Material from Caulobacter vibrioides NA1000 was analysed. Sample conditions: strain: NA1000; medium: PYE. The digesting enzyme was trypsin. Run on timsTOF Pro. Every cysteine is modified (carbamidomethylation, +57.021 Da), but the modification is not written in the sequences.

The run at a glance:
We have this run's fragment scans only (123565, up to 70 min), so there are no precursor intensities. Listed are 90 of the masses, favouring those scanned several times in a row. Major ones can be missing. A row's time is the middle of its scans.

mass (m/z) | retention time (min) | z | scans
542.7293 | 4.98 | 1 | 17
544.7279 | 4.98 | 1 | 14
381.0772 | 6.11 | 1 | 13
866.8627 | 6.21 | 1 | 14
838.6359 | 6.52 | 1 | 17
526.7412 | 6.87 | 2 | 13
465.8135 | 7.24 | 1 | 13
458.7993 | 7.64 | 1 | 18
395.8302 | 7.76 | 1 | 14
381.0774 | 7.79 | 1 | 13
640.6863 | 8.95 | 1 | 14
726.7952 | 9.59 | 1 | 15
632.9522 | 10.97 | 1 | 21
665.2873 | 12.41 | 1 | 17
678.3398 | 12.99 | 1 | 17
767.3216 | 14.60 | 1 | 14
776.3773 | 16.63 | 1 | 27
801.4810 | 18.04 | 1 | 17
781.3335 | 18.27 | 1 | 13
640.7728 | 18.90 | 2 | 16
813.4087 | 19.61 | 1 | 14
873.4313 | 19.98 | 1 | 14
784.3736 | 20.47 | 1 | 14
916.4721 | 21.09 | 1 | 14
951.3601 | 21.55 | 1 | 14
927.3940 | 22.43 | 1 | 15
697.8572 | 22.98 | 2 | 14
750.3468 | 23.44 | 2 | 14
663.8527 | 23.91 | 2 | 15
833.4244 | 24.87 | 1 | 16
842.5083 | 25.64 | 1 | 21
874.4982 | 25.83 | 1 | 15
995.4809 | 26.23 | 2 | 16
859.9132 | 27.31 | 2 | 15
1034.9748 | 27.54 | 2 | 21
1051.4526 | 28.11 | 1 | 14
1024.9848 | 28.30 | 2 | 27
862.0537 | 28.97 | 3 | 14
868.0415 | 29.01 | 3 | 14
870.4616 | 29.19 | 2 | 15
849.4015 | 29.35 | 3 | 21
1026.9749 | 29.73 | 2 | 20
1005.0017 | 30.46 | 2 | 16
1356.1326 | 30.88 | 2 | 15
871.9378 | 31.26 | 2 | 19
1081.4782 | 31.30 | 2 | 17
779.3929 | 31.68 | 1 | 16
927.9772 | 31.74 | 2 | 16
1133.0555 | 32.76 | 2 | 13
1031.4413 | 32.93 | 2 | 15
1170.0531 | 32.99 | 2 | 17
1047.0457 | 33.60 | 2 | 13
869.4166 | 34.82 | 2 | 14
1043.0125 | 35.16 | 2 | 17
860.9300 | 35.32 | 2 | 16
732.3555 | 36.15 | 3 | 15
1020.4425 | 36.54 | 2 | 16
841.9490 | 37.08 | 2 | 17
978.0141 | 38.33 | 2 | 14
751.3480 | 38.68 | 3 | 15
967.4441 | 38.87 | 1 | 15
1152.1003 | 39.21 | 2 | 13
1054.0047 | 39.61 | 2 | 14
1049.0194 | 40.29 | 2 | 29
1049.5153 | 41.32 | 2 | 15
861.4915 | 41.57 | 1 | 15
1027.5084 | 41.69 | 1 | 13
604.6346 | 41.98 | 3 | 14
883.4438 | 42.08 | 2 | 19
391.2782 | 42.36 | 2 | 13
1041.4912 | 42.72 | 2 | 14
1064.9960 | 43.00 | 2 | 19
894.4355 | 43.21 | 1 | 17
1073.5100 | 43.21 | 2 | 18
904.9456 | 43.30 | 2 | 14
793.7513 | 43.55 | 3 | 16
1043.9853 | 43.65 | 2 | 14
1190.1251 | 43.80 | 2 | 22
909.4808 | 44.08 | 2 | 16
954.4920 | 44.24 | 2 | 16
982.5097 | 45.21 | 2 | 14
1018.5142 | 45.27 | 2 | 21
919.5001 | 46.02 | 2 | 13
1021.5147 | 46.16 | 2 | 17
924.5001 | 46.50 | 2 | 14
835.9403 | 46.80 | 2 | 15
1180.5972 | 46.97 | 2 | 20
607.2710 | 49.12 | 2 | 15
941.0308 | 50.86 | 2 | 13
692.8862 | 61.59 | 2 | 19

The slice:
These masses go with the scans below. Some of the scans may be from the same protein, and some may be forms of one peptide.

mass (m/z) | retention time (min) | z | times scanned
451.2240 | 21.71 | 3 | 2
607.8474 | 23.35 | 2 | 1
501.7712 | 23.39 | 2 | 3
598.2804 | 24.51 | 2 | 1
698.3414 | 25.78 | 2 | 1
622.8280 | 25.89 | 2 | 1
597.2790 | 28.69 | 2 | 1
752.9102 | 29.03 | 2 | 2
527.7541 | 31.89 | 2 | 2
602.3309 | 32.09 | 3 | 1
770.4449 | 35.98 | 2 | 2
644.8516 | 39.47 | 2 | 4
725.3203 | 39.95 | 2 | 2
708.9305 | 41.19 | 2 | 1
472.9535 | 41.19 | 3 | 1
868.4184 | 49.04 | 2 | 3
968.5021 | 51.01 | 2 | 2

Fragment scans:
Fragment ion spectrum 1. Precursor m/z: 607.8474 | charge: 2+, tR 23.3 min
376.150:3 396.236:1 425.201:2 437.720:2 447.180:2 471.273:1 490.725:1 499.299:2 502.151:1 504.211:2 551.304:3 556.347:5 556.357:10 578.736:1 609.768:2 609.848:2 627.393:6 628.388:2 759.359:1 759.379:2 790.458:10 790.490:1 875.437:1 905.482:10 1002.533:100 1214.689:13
Peaks accounted for: 556.357: y5, 627.393: y6, 790.458: y7, 905.482: y8, 1002.533: y9, 551.304: y10(2+), 1214.689: precursor, 376.150: internal PDY, 504.211: internal PDYAG
Putative peptide: LVPDYAGVRPK (99%)

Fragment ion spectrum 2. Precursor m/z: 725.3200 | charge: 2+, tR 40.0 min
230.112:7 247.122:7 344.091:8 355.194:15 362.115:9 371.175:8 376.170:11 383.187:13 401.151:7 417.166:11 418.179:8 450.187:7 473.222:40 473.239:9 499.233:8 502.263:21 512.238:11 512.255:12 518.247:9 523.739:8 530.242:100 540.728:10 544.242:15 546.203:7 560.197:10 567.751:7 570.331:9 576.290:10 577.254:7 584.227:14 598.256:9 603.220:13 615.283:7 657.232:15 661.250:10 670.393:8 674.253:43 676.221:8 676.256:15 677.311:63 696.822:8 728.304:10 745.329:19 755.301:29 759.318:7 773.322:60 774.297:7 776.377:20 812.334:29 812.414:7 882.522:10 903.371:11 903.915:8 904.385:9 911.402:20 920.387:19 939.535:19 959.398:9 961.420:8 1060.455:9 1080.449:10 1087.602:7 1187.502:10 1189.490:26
Peaks accounted for: 376.170: y3, 473.222: y4, 530.242: y5, 677.311: y6, 776.377: y7, 603.220: b6, 674.253: b7, 773.322: b8, 920.387: b9, 1189.490: b12, 344.091: b3-17, 657.232: b7-17, 903.371: b9-17, 959.398: b10-18, 745.329: a8
Putative peptide: NDMGGQAVFGPDLE (99%)

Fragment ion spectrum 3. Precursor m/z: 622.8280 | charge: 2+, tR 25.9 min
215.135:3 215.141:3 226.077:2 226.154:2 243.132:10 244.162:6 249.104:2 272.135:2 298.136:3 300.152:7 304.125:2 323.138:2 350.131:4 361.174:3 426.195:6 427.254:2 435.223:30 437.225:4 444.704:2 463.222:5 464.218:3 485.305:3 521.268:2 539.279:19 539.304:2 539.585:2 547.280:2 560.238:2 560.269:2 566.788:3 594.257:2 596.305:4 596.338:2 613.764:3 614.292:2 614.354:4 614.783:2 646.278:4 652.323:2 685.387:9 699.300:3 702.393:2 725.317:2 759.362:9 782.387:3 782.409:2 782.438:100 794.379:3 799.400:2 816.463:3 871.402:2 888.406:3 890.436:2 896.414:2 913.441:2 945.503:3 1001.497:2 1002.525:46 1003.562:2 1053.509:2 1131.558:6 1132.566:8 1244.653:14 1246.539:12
Peaks accounted for: 244.162: y2, 485.305: y4, 614.354: y5, 685.387: y6, 782.438: y7, 945.503: y8, 1002.525: y9, 1131.558: y10, 243.132: b2, 300.152: b3, 463.222: b4, 560.269: b5, 888.406: b8, 1001.497: b9, 226.154: y2-18, 596.338: y5-18, 215.141: a2, 435.223: a4, 1244.653: precursor, 298.136: internal PAE, 350.131: internal EGY, 426.195: internal PAEQ, 539.279: internal PAEQI, 1132.566: y10+i
Putative peptide: IEGYPAEQIPK (99%)

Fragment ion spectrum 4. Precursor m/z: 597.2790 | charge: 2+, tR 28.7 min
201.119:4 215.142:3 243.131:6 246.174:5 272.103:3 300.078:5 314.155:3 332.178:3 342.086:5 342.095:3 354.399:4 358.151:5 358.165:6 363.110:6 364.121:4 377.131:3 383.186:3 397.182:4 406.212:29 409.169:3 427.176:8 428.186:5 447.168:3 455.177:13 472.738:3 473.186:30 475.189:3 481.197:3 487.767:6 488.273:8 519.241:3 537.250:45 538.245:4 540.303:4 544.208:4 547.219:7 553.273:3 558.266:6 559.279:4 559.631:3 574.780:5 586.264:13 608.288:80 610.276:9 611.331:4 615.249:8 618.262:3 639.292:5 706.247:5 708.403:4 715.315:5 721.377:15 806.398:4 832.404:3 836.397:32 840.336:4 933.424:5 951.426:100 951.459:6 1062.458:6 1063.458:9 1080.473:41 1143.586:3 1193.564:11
Peaks accounted for: 406.212: y3, 537.250: y4, 608.288: y5, 721.377: y6, 836.397: y7, 951.426: y8, 1080.473: y9, 243.131: b2, 358.165: b3, 473.186: b4, 586.264: b5, 519.241: y4-18, 933.424: y8-18, 1062.458: y9-18, 455.177: b4-18, 639.292: b6-18, 215.142: a2
Putative peptide: LEDDIAMCVK (99%)

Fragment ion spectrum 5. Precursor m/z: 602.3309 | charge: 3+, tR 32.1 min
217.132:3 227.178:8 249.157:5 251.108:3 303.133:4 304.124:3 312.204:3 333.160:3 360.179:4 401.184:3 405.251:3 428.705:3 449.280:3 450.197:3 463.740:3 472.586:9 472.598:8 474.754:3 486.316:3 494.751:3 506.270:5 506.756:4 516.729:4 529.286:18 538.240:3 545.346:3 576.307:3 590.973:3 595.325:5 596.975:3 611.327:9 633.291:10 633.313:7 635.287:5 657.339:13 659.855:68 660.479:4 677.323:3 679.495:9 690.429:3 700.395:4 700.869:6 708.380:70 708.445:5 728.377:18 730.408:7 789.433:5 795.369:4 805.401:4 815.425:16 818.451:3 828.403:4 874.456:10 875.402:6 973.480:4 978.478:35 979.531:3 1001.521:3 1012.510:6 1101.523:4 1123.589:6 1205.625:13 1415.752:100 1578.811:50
Peaks accounted for: 633.313: y5, 874.456: y8, 611.327: y11(2+), 659.855: y12(2+), 1415.752: y13, 708.380: y13(2+), 472.586: y13(3+), 1578.811: y14, 227.178: b2, 728.377: y6-18, 405.251: internal PPPI
Putative peptide: LIYPPPIHGALGTHYR (90%)

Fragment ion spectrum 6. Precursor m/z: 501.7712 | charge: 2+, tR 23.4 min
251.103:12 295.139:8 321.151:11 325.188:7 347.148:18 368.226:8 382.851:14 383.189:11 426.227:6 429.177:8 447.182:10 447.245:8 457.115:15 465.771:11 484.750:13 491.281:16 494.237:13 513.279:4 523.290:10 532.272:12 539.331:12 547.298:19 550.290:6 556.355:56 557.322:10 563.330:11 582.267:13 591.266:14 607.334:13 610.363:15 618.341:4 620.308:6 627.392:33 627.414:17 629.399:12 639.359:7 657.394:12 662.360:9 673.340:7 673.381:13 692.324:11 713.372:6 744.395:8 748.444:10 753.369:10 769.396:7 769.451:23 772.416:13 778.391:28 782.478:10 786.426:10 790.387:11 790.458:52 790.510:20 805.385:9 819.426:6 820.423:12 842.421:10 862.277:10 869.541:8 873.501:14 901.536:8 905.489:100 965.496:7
Against scan 1, this peptide measures about 212.15 Da lighter. Shared peaks include scan 1's y5, y6, y7 and y8.
Peaks accounted for: 556.355: y5, 627.392: y6, 790.458: y7, 905.489: y8, 447.182: b4, 539.331: y5-17, 610.363: y6-17, 429.177: b4-18
Putative peptide: PDYAGVRPK (98%)

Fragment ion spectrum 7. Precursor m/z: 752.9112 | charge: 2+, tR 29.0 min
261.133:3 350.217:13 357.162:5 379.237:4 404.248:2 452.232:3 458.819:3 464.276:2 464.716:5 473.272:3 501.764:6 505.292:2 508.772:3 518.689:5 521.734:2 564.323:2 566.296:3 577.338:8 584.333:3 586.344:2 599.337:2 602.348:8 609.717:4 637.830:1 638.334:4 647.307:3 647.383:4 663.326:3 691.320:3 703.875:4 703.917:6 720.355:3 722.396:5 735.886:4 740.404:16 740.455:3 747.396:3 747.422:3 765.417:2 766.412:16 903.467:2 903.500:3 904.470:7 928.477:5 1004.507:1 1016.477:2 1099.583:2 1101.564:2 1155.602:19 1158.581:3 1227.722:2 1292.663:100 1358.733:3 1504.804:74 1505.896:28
Peaks accounted for: 404.248: y4, 505.292: y5, 602.348: y6, 765.417: y7, 928.477: y8, 1155.602: y11, 1292.663: y12, 350.217: b3, 577.338: b6, 740.404: b7, 903.467: b8, 452.232: b8(2+), 1101.564: b10, 1158.581: b11, 1358.733: b13, 584.333: y6-18, 747.396: y7-18, 637.830: y12-18(2+), 638.334: y12-17(2+), 722.396: b7-18, 1504.804: precursor
Putative peptide: VIHGGLYYPTGSLK (99%)

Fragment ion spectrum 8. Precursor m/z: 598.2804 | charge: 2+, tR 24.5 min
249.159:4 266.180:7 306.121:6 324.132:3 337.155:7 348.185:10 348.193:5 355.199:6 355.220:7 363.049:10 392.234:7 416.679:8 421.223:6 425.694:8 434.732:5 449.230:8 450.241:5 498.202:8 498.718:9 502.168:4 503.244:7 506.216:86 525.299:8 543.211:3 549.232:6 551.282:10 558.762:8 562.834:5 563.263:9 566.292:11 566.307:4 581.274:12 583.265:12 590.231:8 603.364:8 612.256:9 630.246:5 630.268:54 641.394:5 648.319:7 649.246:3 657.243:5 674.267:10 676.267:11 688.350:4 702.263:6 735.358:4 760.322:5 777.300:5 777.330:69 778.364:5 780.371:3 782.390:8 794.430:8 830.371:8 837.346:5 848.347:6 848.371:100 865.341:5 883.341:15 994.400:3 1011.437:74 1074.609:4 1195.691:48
Peaks accounted for: 630.268: y5, 777.330: y6, 848.371: y7, 1011.437: y8, 506.216: y8(2+), 348.193: b3, 566.292: b5, 612.256: y5-18, 760.322: y6-17, 830.371: y7-18, 994.400: y8-17, 324.132: internal DAH
Putative peptide: ALYAFCDAHK (90%)

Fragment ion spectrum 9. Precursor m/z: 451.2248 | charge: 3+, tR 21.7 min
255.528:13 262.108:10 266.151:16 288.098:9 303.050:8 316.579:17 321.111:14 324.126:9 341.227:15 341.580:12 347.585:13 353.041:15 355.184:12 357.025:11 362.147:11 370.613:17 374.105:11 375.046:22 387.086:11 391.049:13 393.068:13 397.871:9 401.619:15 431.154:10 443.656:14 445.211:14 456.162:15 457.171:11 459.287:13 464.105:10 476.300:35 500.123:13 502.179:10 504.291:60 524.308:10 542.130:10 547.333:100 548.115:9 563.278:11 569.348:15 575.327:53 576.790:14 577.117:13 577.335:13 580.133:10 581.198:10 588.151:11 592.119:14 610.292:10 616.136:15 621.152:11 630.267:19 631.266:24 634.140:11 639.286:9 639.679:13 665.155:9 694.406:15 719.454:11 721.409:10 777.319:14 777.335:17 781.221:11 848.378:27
Compared with scan 8, this peptide measures about 156.11 Da heavier. Shared peaks include scan 8's y5, y6 and y7. Moved by the same mass: that scan's b3 to 504.291 (b4 here).
Peaks accounted for: 630.267: y5, 777.335: y6, 848.378: y7, 341.227: b3, 504.291: b4, 575.327: b5, 476.300: a4, 547.333: a5
Putative peptide: RALYAFCDAHK (90%)

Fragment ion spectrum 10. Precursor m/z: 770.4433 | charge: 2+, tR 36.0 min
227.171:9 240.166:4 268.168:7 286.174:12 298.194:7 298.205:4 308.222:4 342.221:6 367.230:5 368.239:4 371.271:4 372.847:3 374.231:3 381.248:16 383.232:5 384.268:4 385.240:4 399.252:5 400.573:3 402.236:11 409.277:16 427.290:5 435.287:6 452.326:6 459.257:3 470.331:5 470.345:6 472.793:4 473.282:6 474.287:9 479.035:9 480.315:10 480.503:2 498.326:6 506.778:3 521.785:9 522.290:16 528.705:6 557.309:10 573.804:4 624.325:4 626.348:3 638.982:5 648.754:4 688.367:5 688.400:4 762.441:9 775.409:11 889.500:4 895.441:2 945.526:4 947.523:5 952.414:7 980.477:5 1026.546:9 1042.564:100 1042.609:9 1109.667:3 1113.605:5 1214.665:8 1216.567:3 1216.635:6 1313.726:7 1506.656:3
Peaks accounted for: 473.282: y5, 688.367: y7, 775.409: y8, 945.526: y10, 1042.564: y11, 521.785: y11(2+), 1113.605: y12, 557.309: y12(2+), 1214.665: y13, 1313.726: y14, 427.290: b4, 498.326: b5, 409.277: b4-18, 480.315: b5-18, 470.331: a5, 268.168: internal PGL
Putative peptide: LLVTAPGLSSQAVAGR (99%)

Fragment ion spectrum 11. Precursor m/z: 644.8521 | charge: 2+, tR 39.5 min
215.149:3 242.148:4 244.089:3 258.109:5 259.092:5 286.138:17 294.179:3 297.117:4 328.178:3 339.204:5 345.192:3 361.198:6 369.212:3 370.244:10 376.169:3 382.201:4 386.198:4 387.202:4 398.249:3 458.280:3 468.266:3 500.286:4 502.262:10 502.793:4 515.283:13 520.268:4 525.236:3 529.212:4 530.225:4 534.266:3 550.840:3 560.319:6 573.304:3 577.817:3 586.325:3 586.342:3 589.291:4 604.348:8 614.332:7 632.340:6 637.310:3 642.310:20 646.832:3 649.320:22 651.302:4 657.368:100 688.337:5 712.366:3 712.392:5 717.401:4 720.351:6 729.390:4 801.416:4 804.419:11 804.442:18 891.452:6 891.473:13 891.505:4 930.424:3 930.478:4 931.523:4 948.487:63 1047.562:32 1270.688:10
Peaks accounted for: 560.319: y5, 657.368: y6, 804.442: y7, 891.473: y8, 948.487: y9, 1047.562: y10, 242.148: b3, 632.340: b7, 729.390: b8, 930.478: y9-18, 515.283: y10-18(2+), 614.332: b7-18, 604.348: a7
Putative peptide: AGIVGSFPSLNAR (99%)

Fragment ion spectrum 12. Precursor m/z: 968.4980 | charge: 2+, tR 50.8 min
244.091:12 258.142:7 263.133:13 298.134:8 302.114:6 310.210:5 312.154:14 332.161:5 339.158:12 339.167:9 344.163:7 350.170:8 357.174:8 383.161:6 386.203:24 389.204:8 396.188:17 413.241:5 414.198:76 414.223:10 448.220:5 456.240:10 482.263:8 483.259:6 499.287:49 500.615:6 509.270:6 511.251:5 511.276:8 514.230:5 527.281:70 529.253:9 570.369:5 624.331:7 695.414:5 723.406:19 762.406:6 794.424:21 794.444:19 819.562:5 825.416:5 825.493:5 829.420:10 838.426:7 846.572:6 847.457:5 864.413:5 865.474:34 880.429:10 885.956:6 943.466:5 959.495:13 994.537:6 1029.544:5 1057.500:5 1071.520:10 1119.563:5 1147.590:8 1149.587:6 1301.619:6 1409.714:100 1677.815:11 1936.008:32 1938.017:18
Peaks accounted for: 350.170: y3, 829.420: y8, 943.466: y10, 1071.520: y12, 1409.714: y16, 244.091: b3, 414.198: b5, 527.281: b6, 624.331: b7, 723.406: b8, 794.444: b9, 865.474: b10, 885.956: b21(2+), 332.161: y3-18, 396.188: b5-18, 509.270: b6-18, 847.457: b10-18, 386.203: a5, 499.287: a6, 959.495: precursor-18(2+), 310.210: internal IPV, 357.174: internal ADGL
Putative peptide: GADGLIPVAAGAGGHAGTLSPF (98%)

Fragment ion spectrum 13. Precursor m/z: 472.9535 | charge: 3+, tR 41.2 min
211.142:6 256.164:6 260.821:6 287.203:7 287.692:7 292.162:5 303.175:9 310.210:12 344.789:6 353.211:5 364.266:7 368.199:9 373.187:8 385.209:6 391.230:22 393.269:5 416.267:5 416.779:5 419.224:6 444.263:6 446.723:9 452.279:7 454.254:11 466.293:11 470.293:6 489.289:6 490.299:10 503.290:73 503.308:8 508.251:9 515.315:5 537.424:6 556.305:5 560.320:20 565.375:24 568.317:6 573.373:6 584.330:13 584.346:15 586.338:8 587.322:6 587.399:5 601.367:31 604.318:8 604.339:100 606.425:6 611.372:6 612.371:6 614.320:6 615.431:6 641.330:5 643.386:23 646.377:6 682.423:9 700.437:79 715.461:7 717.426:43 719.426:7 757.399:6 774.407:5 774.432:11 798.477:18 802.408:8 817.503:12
Peaks accounted for: 303.175: y3, 416.267: y4, 503.290: y5, 604.339: y6, 717.426: y7, 292.162: b2, 391.230: b3, 601.367: b5, 700.437: b6, 586.338: y6-18, 587.322: y6-17, 798.477: y8-18, 584.346: b5-17, 682.423: b6-18, 573.373: a5, 211.142: internal PL, 310.210: internal VPL, 611.372: internal PLVITS
Putative peptide: YKVPLVITSLGAR (99%)

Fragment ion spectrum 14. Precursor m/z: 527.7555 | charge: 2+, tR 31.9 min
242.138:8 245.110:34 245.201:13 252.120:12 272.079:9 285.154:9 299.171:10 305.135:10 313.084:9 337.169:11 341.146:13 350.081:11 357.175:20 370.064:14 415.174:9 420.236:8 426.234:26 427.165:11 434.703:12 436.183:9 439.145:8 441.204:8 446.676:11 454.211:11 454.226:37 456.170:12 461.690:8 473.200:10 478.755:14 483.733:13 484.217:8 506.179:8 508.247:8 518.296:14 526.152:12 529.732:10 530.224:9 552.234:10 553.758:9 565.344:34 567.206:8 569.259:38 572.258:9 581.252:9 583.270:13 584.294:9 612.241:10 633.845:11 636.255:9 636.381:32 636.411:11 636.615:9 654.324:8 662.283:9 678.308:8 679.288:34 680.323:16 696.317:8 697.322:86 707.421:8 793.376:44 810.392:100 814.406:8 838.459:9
Peaks accounted for: 245.110: y2, 357.175: b4, 454.226: b5, 583.270: b6, 810.392: b8, 680.323: y6-18, 793.376: b8-17, 426.234: a5, 341.146: internal PEN, 456.170: internal DPEN
Putative peptide: AGLDPENLPE (98%)

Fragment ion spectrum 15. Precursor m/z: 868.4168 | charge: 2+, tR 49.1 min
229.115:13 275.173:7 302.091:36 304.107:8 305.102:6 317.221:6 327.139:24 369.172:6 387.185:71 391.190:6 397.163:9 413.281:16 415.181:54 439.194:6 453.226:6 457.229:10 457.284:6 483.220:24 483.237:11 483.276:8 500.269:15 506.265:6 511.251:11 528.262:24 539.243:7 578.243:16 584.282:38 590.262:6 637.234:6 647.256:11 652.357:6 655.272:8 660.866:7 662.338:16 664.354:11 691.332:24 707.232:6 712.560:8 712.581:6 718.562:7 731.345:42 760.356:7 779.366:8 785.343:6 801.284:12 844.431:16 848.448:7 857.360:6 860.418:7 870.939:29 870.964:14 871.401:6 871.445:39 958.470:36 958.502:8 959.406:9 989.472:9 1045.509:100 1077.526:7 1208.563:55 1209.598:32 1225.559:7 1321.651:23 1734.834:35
Peaks accounted for: 327.139: y3, 483.237: y5, 584.282: y6, 731.345: y7, 844.431: y8, 958.470: y9, 1045.509: y10, 1208.563: y11, 1321.651: y12, 415.181: b4, 528.262: b5, 691.332: b6, 760.356: b7-18, 387.185: a4, 500.269: a5, 457.229: internal DDIL
Putative peptide: ADDILYSNLFTGVHGN (99%)

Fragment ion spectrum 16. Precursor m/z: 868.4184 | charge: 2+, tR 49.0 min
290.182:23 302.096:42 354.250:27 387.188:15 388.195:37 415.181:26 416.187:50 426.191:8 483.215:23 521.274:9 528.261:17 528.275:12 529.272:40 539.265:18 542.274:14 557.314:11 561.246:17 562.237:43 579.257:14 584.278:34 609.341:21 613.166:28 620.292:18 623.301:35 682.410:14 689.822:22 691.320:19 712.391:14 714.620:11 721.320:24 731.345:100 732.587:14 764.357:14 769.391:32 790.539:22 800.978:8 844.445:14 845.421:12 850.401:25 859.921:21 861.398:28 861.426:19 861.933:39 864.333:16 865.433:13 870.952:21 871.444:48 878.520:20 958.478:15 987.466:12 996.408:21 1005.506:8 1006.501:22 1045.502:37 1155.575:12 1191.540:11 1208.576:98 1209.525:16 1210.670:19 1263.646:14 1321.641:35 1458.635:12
The same precursor as scan 15 and at about the same time. The peaks in common include scan 15's b6, y6, y7, y8, y9, y10, y11 and y12.
Peaks accounted for: 584.278: y6, 731.345: y7, 844.445: y8, 958.478: y9, 1045.502: y10, 1208.576: y11, 1321.641: y12, 302.096: b3, 415.181: b4, 528.261: b5, 691.320: b6, 1005.506: b9, 1191.540: y11-17, 987.466: b9-18, 387.188: a4, 859.921: precursor-17(2+)
Putative peptide: ADDILYSNLFTGVHGN (99%)

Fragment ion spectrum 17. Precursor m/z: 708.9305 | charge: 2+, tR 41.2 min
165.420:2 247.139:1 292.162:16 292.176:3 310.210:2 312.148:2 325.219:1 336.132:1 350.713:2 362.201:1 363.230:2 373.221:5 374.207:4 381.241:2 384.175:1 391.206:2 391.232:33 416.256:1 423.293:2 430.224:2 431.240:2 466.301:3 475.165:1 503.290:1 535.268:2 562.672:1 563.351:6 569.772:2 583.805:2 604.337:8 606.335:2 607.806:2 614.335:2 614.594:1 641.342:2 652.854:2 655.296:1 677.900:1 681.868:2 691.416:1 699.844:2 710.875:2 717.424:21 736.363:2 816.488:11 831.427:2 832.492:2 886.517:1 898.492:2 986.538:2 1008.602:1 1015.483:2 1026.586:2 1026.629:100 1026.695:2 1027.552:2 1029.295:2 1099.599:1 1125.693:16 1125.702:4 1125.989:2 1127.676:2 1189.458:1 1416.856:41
The same neutral mass as scan 13, in a different charge state and at about the same time. Recurring here: that scan's b2, b3, y5, y6 and y7.
Peaks accounted for: 416.256: y4, 503.290: y5, 604.337: y6, 717.424: y7, 816.488: y8, 1026.629: y10, 1125.702: y11, 563.351: y11(2+), 292.162: b2, 391.232: b3, 1008.602: y10-18, 373.221: b3-18, 374.207: b3-17, 363.230: a3, 1416.856: precursor, 310.210: internal VPL, 325.219: internal KVP, 423.293: internal PLVI
Putative peptide: YKVPLVITSLGAR (99%)

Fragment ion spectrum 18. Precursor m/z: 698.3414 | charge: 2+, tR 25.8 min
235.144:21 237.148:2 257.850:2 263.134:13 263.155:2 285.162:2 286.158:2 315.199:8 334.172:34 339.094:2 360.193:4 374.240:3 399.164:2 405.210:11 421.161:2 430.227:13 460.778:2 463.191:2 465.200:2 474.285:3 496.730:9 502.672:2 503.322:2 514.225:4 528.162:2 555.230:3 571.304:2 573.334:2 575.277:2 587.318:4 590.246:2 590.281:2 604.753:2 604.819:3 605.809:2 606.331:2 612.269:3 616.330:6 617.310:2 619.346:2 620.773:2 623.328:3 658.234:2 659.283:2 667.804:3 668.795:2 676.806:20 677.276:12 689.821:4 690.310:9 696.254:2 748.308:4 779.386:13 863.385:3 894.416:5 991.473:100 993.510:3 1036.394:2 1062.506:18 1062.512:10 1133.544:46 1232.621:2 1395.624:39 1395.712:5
Peaks accounted for: 315.199: y3, 430.227: y4, 616.330: y6, 779.386: y7, 894.416: y8, 991.473: y9, 1062.512: y10, 1133.544: y11, 1232.621: y12, 263.134: b2, 334.172: b3, 405.210: b4, 235.144: a2, 689.821: precursor-17(2+), 677.276: internal PDYSVD
Putative peptide: YVAAPDYSVDPAK (99%)

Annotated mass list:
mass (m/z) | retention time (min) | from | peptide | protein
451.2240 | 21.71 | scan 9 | RALYAFCDAHK | Aminobutyraldehyde dehydrogenase (A0A0H3CB81)
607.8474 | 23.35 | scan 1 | LVPDYAGVRPK | Aminobutyraldehyde dehydrogenase (A0A0H3CB81)
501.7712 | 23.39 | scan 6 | PDYAGVRPK | Aminobutyraldehyde dehydrogenase (A0A0H3CB81)
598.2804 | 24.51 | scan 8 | ALYAFCDAHK | Aminobutyraldehyde dehydrogenase (A0A0H3CB81)
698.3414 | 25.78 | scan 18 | YVAAPDYSVDPAK | Aminobutyraldehyde dehydrogenase (A0A0H3CB81)
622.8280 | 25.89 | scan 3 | IEGYPAEQIPK | Aminobutyraldehyde dehydrogenase (A0A0H3CB81)
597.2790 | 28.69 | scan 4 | LEDDIAMCVK | Nitropropane dioxygenase/trans-enoyl-CoA reductase family protein (A0A0H3CC55)
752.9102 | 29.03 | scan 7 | VIHGGLYYPTGSLK | Aminobutyraldehyde dehydrogenase (A0A0H3CB81)
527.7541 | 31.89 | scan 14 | AGLDPENLPE | Nitropropane dioxygenase/trans-enoyl-CoA reductase family protein (A0A0H3CC55)
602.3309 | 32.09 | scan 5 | LIYPPPIHGALGTHYR | Aminobutyraldehyde dehydrogenase (A0A0H3CB81)
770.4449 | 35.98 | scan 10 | LLVTAPGLSSQAVAGR | Aminobutyraldehyde dehydrogenase (A0A0H3CB81)
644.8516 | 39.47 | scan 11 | AGIVGSFPSLNAR | Nitropropane dioxygenase/trans-enoyl-CoA reductase family protein (A0A0H3CC55)
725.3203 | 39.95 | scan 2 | NDMGGQAVFGPDLE | Aminobutyraldehyde dehydrogenase (A0A0H3CB81)
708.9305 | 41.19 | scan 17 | YKVPLVITSLGAR | Nitropropane dioxygenase/trans-enoyl-CoA reductase family protein (A0A0H3CC55)
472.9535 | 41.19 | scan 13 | YKVPLVITSLGAR | Nitropropane dioxygenase/trans-enoyl-CoA reductase family protein (A0A0H3CC55)
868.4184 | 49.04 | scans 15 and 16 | ADDILYSNLFTGVHGN | Nitropropane dioxygenase/trans-enoyl-CoA reductase family protein (A0A0H3CC55)
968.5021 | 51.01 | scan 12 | GADGLIPVAAGAGGHAGTLSPF | Nitropropane dioxygenase/trans-enoyl-CoA reductase family protein (A0A0H3CC55)

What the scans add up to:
- Scans 1, 2, 3, 5, 6, 7, 8, 9, 10 and 18: 10 peptides of Aminobutyraldehyde dehydrogenase (CCNA_03278, A0A0H3CB81). These scans cover residues 51-64, 73-83, 201-227, 247-289 and 309-319 of its 372 residues.
- Scans 4, 11, 12, 13, 14, 15, 16 and 17: 6 peptides of Nitropropane dioxygenase/trans-enoyl-CoA reductase family protein (CCNA_02457, A0A0H3CC55). These scans cover residues 35-47, 91-113, 144-165, 229-244 and 253-262 of its 335 residues.